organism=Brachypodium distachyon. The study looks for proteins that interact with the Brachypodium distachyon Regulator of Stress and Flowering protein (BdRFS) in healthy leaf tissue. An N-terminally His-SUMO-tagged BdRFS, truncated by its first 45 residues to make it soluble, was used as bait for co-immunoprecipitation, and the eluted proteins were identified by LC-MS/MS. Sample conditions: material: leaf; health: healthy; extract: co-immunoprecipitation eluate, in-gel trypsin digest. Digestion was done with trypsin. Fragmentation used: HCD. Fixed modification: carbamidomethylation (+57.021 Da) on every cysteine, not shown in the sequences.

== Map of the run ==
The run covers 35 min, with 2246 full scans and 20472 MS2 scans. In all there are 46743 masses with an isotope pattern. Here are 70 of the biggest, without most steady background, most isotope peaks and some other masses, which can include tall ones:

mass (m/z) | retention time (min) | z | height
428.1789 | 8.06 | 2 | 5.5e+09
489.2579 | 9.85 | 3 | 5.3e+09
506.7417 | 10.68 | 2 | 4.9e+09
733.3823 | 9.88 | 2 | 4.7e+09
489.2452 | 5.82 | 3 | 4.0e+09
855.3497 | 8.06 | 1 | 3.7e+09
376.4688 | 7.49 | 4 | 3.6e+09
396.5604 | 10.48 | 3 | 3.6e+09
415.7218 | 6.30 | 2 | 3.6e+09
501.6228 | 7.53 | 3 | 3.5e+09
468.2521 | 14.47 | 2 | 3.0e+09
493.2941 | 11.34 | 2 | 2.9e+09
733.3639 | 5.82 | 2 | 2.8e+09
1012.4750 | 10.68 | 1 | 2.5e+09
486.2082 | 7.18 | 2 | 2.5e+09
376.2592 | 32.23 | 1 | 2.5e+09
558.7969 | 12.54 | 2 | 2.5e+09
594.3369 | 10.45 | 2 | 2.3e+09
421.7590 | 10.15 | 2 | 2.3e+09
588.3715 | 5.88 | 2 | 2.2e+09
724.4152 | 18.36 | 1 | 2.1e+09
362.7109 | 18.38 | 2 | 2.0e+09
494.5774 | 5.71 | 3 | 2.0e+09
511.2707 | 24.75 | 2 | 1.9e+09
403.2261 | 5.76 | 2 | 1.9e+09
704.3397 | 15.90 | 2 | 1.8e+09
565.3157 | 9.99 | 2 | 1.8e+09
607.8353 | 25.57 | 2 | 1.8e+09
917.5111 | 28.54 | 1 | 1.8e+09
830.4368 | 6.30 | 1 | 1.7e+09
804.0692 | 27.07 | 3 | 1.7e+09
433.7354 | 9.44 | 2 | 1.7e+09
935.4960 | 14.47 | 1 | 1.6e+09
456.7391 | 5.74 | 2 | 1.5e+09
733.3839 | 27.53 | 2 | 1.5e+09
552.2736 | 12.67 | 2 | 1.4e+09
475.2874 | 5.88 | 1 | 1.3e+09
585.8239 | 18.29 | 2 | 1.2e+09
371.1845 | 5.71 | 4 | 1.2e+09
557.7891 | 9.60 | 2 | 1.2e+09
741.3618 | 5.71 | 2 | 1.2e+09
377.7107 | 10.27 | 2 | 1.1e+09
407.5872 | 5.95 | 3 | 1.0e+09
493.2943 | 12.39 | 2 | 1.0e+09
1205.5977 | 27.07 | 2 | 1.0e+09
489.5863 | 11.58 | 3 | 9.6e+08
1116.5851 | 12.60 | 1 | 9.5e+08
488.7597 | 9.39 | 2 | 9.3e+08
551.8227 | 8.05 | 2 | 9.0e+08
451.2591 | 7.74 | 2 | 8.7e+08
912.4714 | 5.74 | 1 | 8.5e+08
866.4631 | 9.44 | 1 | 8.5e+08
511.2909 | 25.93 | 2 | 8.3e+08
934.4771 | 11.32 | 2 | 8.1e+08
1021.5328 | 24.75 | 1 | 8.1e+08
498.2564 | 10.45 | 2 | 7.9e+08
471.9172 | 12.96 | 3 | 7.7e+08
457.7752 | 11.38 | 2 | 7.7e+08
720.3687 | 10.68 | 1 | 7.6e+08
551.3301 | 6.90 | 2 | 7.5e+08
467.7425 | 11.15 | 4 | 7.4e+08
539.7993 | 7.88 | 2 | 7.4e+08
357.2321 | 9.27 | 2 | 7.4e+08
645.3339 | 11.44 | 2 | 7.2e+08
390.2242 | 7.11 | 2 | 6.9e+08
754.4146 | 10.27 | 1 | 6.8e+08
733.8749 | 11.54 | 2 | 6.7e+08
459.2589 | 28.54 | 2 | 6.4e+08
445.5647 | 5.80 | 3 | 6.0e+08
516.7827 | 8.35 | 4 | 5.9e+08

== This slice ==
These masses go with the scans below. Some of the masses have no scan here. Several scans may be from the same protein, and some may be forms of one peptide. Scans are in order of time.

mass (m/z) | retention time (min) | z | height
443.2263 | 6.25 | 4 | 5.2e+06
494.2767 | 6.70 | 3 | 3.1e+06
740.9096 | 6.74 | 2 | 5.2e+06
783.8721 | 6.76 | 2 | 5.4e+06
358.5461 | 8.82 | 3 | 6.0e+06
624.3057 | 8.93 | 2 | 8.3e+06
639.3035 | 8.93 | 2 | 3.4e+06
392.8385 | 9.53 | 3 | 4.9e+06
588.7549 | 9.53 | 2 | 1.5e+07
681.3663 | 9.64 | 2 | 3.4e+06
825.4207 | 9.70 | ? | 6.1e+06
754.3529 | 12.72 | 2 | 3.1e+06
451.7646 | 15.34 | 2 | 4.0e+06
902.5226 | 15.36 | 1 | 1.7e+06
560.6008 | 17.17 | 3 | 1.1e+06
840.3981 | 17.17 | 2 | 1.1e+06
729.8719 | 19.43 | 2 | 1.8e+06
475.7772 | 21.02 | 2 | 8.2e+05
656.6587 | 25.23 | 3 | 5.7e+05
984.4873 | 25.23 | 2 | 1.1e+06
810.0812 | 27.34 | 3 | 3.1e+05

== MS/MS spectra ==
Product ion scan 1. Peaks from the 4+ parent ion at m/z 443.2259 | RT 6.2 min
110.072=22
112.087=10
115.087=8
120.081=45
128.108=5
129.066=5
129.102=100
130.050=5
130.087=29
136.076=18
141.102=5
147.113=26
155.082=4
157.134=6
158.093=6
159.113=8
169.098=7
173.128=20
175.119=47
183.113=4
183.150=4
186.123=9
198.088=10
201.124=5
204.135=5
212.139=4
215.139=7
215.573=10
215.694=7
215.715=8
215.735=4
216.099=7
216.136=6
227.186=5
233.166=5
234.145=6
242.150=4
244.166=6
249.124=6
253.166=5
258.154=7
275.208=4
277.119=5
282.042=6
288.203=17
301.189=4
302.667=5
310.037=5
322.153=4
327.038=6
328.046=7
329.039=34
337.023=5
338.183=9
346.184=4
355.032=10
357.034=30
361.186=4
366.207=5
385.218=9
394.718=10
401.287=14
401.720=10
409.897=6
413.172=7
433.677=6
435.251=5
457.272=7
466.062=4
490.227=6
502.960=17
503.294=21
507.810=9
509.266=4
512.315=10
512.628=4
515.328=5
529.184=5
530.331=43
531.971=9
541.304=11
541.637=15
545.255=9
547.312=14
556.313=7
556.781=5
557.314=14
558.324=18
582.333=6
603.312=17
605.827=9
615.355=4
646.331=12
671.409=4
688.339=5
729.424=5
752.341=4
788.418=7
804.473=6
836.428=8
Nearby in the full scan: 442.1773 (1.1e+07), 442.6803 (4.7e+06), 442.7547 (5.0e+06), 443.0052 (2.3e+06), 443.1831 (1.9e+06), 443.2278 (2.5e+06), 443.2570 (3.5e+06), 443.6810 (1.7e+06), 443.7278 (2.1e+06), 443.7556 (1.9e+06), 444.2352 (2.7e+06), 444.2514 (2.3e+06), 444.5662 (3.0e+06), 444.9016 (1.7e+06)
Peak assignments: 147.113 -> y1 +K, 836.428 -> y7, 556.781 -> y9(2+) +FE, 545.255 -> b5, 129.102 -> y1-18, 130.087 -> y1-17, 212.139 -> b2-18, 120.081 -> imm(F)
Sequence: KTEGELFETEKETTK (probable, 90%)

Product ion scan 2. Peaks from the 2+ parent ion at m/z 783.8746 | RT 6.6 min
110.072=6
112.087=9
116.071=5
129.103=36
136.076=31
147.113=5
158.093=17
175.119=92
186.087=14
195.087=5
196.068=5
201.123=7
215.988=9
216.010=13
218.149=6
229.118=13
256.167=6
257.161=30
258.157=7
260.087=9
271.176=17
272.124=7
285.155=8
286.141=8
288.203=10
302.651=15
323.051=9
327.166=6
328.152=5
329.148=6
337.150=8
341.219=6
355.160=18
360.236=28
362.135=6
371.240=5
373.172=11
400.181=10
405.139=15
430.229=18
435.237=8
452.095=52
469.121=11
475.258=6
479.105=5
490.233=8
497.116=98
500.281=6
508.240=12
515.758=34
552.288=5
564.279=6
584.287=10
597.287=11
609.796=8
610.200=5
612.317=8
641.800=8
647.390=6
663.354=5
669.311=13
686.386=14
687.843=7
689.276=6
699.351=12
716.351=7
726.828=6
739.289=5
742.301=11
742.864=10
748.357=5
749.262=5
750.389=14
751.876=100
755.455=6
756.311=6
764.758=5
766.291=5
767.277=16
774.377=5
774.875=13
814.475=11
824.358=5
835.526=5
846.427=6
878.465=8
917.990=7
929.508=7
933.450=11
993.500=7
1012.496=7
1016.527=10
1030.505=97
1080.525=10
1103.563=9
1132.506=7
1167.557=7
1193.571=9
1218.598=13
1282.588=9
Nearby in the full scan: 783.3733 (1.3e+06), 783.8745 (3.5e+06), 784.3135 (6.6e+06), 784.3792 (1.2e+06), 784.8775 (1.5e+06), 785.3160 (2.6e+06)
Peak assignments: -
Sequence: unidentified

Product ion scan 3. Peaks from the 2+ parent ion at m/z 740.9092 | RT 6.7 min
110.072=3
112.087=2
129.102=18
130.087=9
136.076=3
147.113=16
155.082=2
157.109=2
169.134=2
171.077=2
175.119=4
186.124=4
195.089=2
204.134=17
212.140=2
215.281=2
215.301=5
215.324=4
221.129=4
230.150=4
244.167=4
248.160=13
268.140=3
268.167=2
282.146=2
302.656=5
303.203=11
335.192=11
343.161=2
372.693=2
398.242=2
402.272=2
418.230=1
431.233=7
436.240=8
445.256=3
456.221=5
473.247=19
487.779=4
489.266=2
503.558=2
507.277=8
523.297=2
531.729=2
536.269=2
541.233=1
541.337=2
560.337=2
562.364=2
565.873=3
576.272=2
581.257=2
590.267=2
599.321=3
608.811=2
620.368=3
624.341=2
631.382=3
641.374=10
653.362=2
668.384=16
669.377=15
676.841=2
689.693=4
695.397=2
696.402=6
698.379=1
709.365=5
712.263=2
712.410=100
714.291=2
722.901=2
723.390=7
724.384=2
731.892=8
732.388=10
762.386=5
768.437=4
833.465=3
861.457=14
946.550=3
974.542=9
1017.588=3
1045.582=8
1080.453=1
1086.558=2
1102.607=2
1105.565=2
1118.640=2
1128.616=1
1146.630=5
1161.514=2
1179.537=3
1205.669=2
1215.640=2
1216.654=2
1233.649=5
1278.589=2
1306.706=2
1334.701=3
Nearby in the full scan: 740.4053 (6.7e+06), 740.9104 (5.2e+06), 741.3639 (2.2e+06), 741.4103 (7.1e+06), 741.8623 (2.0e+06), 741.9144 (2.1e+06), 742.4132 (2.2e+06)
Peak assignments: 147.113 -> y1 +K, 248.160 -> y2 +T, 335.192 -> y3 +S, 436.240 -> y4 +T, 507.277 -> y5 +A, 620.368 -> y6 +I, 599.321 -> b5, 762.386 -> b6 +Y, 861.457 -> b7 +V, 431.233 -> b7(2+), 974.542 -> b8 +I, 487.779 -> b8(2+), 1045.582 -> b9 +A, 523.297 -> b9(2+), 1146.630 -> b10 +T, 1233.649 -> b11 +S, 1334.701 -> b12 +T, 129.102 -> y1-18, 130.087 -> y1-17, 230.150 -> y2-18, 418.230 -> y4-18, 489.266 -> y5-18, 1306.706 -> y12-18, 372.693 -> b6-18(2+), 1128.616 -> b10-18, 1215.640 -> b11-18, 1216.654 -> b11-17, 608.811 -> b11-17(2+), 833.465 -> a7, 946.550 -> a8, 1017.588 -> a9, 1205.669 -> a11, 731.892 -> precursor-18(2+), 732.388 -> precursor-17(2+), 112.087 -> imm(R-17), 136.076 -> imm(Y)
Sequence: RVNQTYVIATSTK (secure, 99%)
Further peaks fit a co-eluting peptide: M(ox)SGGDHIHAGTVVGK (2+, m/z 741.36): 204.134 -> y2, 303.203 -> y3, 402.272 -> y4, 560.337 -> y6, 631.382 -> y7, 714.291 -> b7, 768.437 -> y8, 1080.453 -> b11, 1278.589 -> b13

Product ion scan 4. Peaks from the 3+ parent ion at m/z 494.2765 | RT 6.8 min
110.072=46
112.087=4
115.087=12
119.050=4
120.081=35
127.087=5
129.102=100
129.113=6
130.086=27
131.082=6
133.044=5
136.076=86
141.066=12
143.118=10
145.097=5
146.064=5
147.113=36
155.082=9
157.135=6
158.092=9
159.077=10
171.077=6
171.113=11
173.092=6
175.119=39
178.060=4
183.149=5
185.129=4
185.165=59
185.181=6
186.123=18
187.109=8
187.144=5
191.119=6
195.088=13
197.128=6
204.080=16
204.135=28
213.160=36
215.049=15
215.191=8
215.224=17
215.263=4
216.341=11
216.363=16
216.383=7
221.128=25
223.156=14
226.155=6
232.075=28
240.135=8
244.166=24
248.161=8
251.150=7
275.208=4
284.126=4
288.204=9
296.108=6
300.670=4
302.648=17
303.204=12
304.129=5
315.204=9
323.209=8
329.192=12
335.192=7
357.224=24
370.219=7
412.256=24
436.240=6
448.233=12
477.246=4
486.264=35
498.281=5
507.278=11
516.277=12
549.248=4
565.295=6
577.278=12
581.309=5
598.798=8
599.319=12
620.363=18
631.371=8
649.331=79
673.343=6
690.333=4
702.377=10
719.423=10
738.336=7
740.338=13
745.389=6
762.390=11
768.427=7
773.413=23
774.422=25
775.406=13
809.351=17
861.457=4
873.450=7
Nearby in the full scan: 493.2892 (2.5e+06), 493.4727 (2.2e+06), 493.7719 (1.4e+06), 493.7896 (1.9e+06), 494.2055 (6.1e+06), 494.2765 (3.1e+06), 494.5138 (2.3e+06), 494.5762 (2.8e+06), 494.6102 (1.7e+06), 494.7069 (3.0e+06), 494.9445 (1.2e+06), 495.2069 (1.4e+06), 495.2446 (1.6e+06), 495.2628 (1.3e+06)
The same neutral mass as scan 3, in a different charge state and at about the same time. Recurring here: that scan's b6, b7, y1, y2, y3, y4, y5 and y6.
Peak assignments: 147.113 -> y1 +K, 248.161 -> y2 +T, 335.192 -> y3 +S, 436.240 -> y4 +T, 507.278 -> y5 +A, 620.363 -> y6 +I, 719.423 -> y7 +V, 370.219 -> b3 +RVN, 498.281 -> b4 +Q, 599.319 -> b5 +T, 762.390 -> b6 +Y, 861.457 -> b7 +V, 129.102 -> y1-18, 130.086 -> y1-17, 120.081 -> b2-17(2+), 581.309 -> b5-18, 129.113 -> a1, 112.087 -> imm(R-17), 136.076 -> imm(Y)
Sequence: RVNQTYVIATSTK (secure, 99%)

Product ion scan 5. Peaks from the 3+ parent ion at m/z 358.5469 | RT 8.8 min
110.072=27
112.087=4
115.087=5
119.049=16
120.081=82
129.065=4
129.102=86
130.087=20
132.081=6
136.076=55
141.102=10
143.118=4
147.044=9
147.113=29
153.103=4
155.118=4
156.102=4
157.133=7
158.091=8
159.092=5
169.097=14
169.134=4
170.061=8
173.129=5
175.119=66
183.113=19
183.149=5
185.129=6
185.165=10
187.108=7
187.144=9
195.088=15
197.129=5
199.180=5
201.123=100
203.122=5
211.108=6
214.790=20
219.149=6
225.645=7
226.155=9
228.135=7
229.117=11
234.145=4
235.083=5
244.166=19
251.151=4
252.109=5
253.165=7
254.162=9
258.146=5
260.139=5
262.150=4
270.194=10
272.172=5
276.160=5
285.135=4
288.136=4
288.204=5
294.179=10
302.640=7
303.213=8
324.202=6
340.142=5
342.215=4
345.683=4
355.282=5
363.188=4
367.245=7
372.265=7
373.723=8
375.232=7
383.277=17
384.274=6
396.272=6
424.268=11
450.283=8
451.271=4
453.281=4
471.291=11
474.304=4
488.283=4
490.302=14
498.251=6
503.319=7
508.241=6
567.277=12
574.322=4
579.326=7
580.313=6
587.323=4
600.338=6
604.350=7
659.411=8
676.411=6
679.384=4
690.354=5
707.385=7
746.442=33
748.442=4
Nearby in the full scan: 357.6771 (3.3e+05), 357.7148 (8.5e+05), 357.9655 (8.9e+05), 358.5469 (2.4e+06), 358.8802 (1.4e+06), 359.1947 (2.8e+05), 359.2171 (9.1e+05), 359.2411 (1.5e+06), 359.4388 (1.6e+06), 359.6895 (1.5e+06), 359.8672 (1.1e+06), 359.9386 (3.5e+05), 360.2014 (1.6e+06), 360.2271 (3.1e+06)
Peak assignments: 147.113 -> y1 +K, 276.160 -> y2 +E, 503.319 -> y4 +KV, 659.411 -> y6 +GV, 746.442 -> y7 +S, 373.723 -> y7(2+), 129.102 -> y1-18, 130.087 -> y1-17, 258.146 -> y2-18, 187.108 -> a2
Sequence: VDISGVKVEK (probable, 90%)

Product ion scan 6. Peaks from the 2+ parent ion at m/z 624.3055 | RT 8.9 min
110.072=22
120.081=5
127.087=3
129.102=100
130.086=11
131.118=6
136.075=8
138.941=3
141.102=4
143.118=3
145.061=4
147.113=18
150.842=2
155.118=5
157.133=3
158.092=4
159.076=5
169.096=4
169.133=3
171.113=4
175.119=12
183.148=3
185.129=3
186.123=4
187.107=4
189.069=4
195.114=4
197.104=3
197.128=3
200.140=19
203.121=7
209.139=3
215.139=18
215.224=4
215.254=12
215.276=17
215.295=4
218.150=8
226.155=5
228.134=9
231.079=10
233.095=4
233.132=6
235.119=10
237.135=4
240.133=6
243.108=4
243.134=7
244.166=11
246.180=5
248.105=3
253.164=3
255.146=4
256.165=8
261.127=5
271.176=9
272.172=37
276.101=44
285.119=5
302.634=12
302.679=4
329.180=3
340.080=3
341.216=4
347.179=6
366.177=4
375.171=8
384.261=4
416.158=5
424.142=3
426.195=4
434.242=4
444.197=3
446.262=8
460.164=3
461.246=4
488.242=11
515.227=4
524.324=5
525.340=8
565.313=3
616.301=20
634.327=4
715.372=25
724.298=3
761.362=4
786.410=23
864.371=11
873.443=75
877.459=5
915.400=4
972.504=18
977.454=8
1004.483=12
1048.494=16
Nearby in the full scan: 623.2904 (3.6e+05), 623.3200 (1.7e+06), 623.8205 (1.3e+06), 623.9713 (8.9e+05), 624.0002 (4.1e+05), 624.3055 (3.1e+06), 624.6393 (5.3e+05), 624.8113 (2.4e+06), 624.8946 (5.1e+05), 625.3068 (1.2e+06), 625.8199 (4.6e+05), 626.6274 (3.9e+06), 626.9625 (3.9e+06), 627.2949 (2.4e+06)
Peak assignments: 175.119 -> y1 +R, 272.172 -> y2 +P, 488.242 -> y4 +SE, 616.301 -> y5 +Q, 715.372 -> y6 +V, 786.410 -> y7 +A, 873.443 -> y8 +S, 972.504 -> y9 +V, 145.061 -> b2 +SG, 276.101 -> b3 +M, 375.171 -> b4 +V, 158.092 -> y1-17, 255.146 -> y2-17, 515.227 -> b6-18, 248.105 -> a3
Sequence: SGMVSAVQSEPR (secure, 99%)

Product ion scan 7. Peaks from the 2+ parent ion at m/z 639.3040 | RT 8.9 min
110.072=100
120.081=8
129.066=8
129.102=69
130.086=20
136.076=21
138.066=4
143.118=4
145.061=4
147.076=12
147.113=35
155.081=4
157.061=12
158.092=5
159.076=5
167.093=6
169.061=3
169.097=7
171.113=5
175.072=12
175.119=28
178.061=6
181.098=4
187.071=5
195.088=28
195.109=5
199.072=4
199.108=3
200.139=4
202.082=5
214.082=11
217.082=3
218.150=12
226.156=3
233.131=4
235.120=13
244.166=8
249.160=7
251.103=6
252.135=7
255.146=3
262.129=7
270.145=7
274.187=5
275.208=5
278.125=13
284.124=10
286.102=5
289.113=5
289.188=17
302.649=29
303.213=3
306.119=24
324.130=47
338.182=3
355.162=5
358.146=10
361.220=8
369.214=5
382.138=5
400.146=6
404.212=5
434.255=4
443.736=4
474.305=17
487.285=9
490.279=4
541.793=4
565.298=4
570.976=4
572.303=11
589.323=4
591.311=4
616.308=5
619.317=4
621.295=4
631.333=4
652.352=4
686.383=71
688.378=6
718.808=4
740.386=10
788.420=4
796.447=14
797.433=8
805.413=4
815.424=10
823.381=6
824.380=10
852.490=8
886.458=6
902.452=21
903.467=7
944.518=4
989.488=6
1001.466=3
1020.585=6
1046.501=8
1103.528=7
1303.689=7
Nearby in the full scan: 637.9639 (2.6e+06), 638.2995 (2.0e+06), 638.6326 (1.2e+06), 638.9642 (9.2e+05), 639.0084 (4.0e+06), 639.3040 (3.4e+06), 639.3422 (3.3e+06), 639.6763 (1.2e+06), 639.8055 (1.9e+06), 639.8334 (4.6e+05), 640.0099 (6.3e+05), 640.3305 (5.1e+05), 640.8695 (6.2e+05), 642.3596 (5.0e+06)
Peak assignments: 175.119 -> y1 +R, 274.187 -> y2 +V, 361.220 -> y3 +S, 474.305 -> y4 +L, 589.323 -> y5 +D, 686.383 -> y6 +P, 815.424 -> y7 +E, 902.452 -> y8 +S, 989.488 -> y9 +S, 1046.501 -> y10 +G, 1103.528 -> y11 +G, 175.072 -> b2 +SS, 289.113 -> b4 +GG, 158.092 -> y1-17, 572.303 -> y5-17, 157.061 -> b2-18, 214.082 -> b3-18, 147.076 -> a2, 202.082 -> int SGG
Sequence: SSGGSSEPDLSVR (secure, 99%)

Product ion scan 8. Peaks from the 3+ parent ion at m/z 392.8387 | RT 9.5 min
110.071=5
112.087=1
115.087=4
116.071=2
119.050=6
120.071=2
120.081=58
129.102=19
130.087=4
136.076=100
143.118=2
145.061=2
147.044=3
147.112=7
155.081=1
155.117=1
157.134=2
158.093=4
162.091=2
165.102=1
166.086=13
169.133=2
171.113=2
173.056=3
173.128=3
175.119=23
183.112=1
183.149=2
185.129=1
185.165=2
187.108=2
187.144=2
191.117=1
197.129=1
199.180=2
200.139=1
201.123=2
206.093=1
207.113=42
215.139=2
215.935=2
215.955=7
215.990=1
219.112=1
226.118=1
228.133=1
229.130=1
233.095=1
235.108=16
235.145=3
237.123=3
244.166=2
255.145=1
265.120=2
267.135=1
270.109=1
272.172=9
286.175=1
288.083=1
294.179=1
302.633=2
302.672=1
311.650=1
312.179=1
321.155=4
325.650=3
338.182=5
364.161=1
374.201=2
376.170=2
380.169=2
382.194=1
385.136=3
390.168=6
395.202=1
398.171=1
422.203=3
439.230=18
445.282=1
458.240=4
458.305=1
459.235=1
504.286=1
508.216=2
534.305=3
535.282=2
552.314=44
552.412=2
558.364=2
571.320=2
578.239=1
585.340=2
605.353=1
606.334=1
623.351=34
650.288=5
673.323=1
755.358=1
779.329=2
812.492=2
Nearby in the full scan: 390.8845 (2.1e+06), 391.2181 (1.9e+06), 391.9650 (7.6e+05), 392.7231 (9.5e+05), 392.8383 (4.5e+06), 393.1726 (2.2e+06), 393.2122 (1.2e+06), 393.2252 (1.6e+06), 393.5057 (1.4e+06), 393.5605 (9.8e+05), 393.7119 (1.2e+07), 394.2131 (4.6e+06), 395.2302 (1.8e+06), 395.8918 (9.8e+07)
Peak assignments: 166.086 -> y1 +F, 267.135 -> y2 +T, 398.171 -> y3 +M, 173.056 -> b2 +DG, 288.083 -> b3 +D, 650.288 -> b6 +KPH, 325.650 -> b6(2+), 779.329 -> b7 +E, 390.168 -> b7(2+), 380.169 -> y3-18, 145.061 -> a2, 110.071 -> imm(H), 120.081 -> imm(F)
Sequence: DGDKPHEMTF (secure, 98%)

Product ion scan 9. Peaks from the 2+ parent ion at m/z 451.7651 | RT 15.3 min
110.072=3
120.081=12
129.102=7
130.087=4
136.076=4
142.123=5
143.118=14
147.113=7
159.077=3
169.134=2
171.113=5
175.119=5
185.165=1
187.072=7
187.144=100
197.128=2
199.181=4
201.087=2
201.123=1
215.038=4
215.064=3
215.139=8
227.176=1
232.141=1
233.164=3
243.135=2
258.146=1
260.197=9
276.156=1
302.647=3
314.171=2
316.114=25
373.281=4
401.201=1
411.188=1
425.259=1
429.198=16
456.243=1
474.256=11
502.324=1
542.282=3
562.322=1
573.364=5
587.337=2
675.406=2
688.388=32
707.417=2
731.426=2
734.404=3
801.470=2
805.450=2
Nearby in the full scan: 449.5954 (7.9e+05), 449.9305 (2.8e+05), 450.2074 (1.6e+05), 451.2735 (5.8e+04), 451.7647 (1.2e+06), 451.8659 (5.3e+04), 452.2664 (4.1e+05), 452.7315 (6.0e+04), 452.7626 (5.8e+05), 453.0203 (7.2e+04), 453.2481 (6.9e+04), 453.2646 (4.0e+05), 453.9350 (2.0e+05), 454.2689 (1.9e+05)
Peak assignments: 147.113 -> y1 +K, 260.197 -> y2 +I, 373.281 -> y3 +L, 502.324 -> y4 +E, 573.364 -> y5 +A, 688.388 -> y6 +D, 801.470 -> y7 +I, 215.139 -> b2 +TI, 401.201 -> b4 +DA, 129.102 -> y1-18, 130.087 -> y1-17, 197.128 -> b2-18, 187.144 -> a2, 159.077 -> int DA-28, 187.072 -> int DA, 199.181 -> int LI-28, 201.087 -> int AE, 227.176 -> int LI, 243.135 -> int EL, 314.171 -> int AEL, 316.114 -> int DAE, 429.198 -> int IDAE
Sequence: TIDAELIK (secure, 99%)

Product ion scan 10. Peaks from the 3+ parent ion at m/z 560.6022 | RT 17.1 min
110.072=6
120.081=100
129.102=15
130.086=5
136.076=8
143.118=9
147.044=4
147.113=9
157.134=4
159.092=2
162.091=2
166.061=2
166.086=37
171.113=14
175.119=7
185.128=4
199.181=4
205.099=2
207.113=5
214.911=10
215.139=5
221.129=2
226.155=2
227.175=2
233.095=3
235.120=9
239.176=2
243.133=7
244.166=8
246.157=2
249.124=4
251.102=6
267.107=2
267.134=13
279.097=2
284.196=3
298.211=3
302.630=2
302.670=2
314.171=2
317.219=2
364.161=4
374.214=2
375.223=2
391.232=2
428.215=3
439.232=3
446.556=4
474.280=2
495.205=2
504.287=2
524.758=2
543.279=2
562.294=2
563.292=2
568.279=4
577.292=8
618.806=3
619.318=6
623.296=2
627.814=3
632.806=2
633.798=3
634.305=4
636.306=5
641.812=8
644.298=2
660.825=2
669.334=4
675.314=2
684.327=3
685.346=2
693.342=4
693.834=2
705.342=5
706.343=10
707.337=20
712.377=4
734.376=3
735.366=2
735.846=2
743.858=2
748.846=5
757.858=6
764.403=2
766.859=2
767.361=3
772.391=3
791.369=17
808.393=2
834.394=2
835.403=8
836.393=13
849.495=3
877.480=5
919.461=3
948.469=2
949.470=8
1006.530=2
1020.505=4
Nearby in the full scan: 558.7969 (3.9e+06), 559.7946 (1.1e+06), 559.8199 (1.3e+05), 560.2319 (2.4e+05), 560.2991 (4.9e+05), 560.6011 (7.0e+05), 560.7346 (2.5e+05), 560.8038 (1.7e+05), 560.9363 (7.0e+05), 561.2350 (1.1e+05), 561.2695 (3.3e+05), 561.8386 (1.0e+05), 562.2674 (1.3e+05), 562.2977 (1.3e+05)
Against scan 8, this peptide measures about 503.29 Da heavier. Shared peaks include that scan's y1 and y2. Shifted by that mass, divided by the ion's charge: that scan's b3 to 791.369 (b7 here), b6(2+) to 577.292 (b10(2+) here), b7(2+) to 641.812 (b11(2+) here).
Peak assignments: 166.086 -> y1 +F, 267.134 -> y2 +T, 766.859 -> y13(2+), 504.287 -> b4, 619.318 -> b5 +D, 791.369 -> b7 +GD, 919.461 -> b8 +K, 577.292 -> b10(2+) +PH, 641.812 -> b11(2+) +E, 707.337 -> b12(2+) +M, 757.858 -> b13(2+) +T, 249.124 -> y2-18, 568.279 -> b10-18(2+), 632.806 -> b11-18(2+), 748.846 -> b13-18(2+), 207.113 -> a2, 205.099 -> int MT-28, 226.155 -> int KP, 233.095 -> int MT, 235.120 -> int PH, 267.107 -> int HE, 364.161 -> int PHE, 495.205 -> int PHEM, 110.072 -> imm(H), 120.081 -> imm(F), 767.361 -> y13(2+) 13C
Sequence: FSLRDGDKPHEMTF (secure, 99%)

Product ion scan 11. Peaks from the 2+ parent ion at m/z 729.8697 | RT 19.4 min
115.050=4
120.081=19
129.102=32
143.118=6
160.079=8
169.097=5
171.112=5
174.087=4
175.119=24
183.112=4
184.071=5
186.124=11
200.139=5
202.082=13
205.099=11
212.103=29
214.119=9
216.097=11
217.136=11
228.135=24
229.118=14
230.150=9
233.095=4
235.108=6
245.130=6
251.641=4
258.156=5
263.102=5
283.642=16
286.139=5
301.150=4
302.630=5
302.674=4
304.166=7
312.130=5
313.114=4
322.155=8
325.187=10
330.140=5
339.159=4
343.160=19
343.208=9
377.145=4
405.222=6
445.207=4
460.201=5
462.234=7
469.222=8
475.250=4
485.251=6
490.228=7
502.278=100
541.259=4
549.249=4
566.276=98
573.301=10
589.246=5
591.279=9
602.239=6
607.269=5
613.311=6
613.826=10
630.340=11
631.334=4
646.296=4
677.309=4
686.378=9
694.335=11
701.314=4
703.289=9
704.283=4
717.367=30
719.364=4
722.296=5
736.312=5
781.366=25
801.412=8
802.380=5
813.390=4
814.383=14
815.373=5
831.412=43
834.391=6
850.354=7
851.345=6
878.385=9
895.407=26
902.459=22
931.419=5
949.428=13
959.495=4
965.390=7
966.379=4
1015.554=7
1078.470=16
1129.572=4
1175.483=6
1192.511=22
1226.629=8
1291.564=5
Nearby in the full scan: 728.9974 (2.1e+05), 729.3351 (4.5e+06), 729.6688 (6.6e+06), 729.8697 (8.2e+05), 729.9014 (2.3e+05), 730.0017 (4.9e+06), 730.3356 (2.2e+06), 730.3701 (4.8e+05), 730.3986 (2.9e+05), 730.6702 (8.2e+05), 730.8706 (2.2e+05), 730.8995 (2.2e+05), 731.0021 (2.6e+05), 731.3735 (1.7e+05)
Peak assignments: 175.119 -> y1 +R, 343.208 -> y3 +PA, 573.301 -> y5 +TE, 686.378 -> y6 +I, 801.412 -> y7 +D, 902.459 -> y8 +T, 1015.554 -> y9 +I, 1129.572 -> y10 +N, 1226.629 -> y11 +P, 613.826 -> y11(2+), 233.095 -> b2 +MT, 205.099 -> a2
Sequence: MTPNITDITEPAR (probable, 90%)

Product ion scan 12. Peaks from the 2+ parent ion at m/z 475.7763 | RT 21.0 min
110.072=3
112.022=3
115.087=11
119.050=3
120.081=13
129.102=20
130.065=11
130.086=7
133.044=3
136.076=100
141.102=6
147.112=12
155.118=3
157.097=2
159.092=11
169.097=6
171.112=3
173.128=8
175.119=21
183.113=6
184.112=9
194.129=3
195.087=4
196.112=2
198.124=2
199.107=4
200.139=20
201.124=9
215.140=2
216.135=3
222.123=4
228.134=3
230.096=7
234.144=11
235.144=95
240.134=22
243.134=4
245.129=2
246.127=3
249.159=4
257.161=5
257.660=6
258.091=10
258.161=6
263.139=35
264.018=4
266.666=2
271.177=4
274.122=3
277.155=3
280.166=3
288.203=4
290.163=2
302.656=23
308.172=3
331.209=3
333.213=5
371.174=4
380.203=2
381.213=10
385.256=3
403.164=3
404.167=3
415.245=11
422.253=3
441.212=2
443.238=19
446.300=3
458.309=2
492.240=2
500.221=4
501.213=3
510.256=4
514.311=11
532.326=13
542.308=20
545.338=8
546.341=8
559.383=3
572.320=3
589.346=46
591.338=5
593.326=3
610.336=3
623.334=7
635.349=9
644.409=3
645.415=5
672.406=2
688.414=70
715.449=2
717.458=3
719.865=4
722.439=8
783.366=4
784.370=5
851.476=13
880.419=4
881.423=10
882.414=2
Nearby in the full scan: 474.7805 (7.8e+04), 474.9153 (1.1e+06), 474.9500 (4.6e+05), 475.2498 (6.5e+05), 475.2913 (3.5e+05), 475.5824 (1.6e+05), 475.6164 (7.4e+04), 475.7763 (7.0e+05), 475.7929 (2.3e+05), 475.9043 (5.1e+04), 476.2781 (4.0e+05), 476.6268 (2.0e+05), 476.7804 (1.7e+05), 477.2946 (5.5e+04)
Peak assignments: 175.119 -> y1 +R, 288.203 -> y2 +I, 532.326 -> y4 +PF, 266.666 -> y4(2+), 589.346 -> y5 +G, 688.414 -> y6 +V, 851.476 -> y7 +Y, 263.139 -> b2 +VY, 271.177 -> y2-17, 514.311 -> y4-18, 572.320 -> y5-17, 245.129 -> b2-18, 235.144 -> a2, 129.102 -> int VG-28, 157.097 -> int VG, 120.081 -> imm(F), 136.076 -> imm(Y)
Sequence: VYVGPFIR (probable, 85%); alternatively VYVGPFLR (outside chance, 15%)

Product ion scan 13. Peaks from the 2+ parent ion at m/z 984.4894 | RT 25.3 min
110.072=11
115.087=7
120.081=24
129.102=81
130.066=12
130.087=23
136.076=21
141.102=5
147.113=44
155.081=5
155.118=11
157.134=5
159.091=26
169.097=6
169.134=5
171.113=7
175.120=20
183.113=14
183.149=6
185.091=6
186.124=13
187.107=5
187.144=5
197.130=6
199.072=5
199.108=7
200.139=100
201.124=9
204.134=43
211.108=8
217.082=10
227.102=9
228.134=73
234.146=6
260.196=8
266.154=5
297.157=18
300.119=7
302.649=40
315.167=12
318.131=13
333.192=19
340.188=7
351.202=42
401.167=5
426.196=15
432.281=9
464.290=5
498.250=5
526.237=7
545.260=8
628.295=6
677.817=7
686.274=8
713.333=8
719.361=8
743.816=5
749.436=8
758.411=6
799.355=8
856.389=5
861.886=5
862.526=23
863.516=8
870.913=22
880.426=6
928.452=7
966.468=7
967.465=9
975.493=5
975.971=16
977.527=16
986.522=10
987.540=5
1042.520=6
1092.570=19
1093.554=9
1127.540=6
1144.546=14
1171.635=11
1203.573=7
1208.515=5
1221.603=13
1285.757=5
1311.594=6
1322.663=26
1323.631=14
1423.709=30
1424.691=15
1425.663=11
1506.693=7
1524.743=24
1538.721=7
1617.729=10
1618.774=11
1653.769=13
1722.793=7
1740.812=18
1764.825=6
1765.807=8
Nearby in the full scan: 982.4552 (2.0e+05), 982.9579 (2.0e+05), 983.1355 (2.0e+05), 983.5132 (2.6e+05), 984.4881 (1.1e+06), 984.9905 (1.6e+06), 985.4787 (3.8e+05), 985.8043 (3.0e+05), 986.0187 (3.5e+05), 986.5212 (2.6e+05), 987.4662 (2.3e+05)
Peak assignments: 147.113 -> y1 +K, 204.134 -> y2 +G, 351.202 -> y3 +F, 464.290 -> y4 +I, 749.436 -> y6 +RE, 862.526 -> y7 +L, 977.527 -> y8 +D, 1092.570 -> y9 +D, 1221.603 -> y10 +E, 1322.663 -> y11 +T, 1423.709 -> y12 +T, 1524.743 -> y13 +T, 1653.769 -> y14 +E, 1740.812 -> y15 +S, 870.913 -> y15(2+), 228.134 -> b2 +NL, 315.167 -> b3 +S, 545.260 -> b5 +ET, 1617.729 -> b14, 1764.825 -> b15 +F, 129.102 -> y1-18, 130.087 -> y1-17, 186.124 -> y2-18, 187.107 -> y2-17, 333.192 -> y3-18, 1722.793 -> y15-18, 211.108 -> b2-17, 297.157 -> b3-18, 426.196 -> b4-18, 628.295 -> b6-18, 200.139 -> a2, 975.493 -> precursor-18(2+), 975.971 -> precursor-17(2+), 183.113 -> int LS-18, 199.072 -> int SE-18, 201.124 -> int LS, 217.082 -> int SE, 300.119 -> int SET-18, 318.131 -> int SET, 120.081 -> imm(F)
Sequence: NLSETTTEDDLREIFGK (secure, 99%)

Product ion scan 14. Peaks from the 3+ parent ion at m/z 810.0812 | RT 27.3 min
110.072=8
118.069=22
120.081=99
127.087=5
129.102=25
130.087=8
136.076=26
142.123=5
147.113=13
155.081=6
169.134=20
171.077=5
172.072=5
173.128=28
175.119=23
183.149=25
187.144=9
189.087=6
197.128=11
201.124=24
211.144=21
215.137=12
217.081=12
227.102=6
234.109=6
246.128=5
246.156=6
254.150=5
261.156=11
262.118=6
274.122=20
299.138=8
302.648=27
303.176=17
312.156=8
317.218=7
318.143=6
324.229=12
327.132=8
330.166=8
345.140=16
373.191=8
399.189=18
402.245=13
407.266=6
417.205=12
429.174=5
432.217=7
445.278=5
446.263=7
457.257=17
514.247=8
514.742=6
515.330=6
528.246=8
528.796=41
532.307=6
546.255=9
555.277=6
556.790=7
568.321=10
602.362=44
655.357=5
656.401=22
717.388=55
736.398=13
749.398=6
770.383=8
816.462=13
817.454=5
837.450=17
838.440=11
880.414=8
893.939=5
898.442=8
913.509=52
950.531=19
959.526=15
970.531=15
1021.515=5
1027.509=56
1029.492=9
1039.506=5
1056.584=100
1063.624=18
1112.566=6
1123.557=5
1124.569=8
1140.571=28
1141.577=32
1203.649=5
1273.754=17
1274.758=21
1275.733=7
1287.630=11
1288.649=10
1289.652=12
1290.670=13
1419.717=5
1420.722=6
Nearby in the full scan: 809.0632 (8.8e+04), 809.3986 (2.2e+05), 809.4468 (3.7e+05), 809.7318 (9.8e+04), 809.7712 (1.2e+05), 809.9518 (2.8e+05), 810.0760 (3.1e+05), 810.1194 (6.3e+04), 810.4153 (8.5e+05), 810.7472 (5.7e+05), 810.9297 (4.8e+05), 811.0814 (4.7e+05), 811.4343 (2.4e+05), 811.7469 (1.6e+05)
Peak assignments: 175.119 -> y1 +R, 303.176 -> y2 +Q, 402.245 -> y3 +V, 515.330 -> y4 +I, 602.362 -> y5 +S, 717.388 -> y6 +D, 816.462 -> y7 +V, 913.509 -> y8 +P, 457.257 -> y8(2+), 970.531 -> y9 +G, 1288.649 -> y12 +FNG, 1112.566 -> y20(2+), 568.321 -> b5, 655.357 -> b6 +S, 770.383 -> b7 +D, 898.442 -> b8 +Q, 514.247 -> b9(2+) +E, 1140.571 -> b10 +L, 1287.630 -> b11 +F, 1124.569 -> y11-17, 1123.557 -> b10-17, 254.150 -> int GPV, 312.156 -> int PVD, 399.189 -> int PVDS, 110.072 -> imm(H), 120.081 -> imm(F), 1141.577 -> b10 13C, 1289.652 -> y12 13C
Sequence: FGLLHSDQELFNGGPVDSIVQR (secure, 99%)

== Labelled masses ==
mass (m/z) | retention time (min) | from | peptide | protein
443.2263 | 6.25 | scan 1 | KTEGELFETEKETTK | 60S ribosomal protein L6 (I1IB33)
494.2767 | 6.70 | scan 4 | RVNQTYVIATSTK | 60S ribosomal protein L6 (I1IB33)
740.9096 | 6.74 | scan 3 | RVNQTYVIATSTK | 60S ribosomal protein L6 (I1IB33)
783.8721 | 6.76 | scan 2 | unassigned | -
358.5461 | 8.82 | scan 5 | VDISGVKVEK | 60S ribosomal protein L6 (I1IB33)
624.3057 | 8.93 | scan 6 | SGMVSAVQSEPR | Peroxidase (I1HZ46)
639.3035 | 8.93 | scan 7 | SSGGSSEPDLSVR | dihydropyrimidine dehydrogenase (NADP(+)) (I1IFH8)
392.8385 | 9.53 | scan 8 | DGDKPHEMTF | 60S ribosomal protein L6 (I1IB33)
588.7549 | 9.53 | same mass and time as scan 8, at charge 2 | DGDKPHEMTF | 60S ribosomal protein L6 (I1IB33)
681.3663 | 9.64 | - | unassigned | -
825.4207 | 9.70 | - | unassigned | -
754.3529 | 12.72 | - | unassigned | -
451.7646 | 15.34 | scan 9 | TIDAELIK | 60S ribosomal protein L6 (I1IB33)
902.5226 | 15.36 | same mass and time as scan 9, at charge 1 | TIDAELIK | 60S ribosomal protein L6 (I1IB33)
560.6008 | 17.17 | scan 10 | FSLRDGDKPHEMTF | 60S ribosomal protein L6 (I1IB33)
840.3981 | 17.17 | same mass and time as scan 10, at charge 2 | FSLRDGDKPHEMTF | 60S ribosomal protein L6 (I1IB33)
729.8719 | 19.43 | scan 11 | MTPNITDITEPAR | dihydropyrimidine dehydrogenase (NADP(+)) (I1IFH8)
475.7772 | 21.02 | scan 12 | VYVGPFIR | Polyadenylate-binding protein (I1IIT0)
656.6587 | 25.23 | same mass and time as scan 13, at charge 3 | NLSETTTEDDLREIFGK | Polyadenylate-binding protein (I1IIT0)
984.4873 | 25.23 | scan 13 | NLSETTTEDDLREIFGK | Polyadenylate-binding protein (I1IIT0)
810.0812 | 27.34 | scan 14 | FGLLHSDQELFNGGPVDSIVQR | Peroxidase (I1HZ46)

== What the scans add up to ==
- Scans 1, 3, 4, 5, 8, 9 and 10: 6 peptides of 60S ribosomal protein L6 (LOC100823288, I1IB33). These scans cover residues 119-141, 157-171, 183-190 and 206-219 of its 219 residues.
- Scans 6 and 14: 2 peptides of Peroxidase (LOC100837890, I1HZ46). These scans cover residues 46-57 and 261-282 of its 322 residues.
- Scans 7 and 11: 2 peptides of dihydropyrimidine dehydrogenase (NADP(+)) (LOC100844077, I1IFH8). These scans cover residues 36-48 and 223-235 of its 419 residues.
- Scans 12 and 13: 2 peptides of Polyadenylate-binding protein (LOC100827201, I1IIT0). These scans cover residues 192-199 and 219-235 of its 653 residues.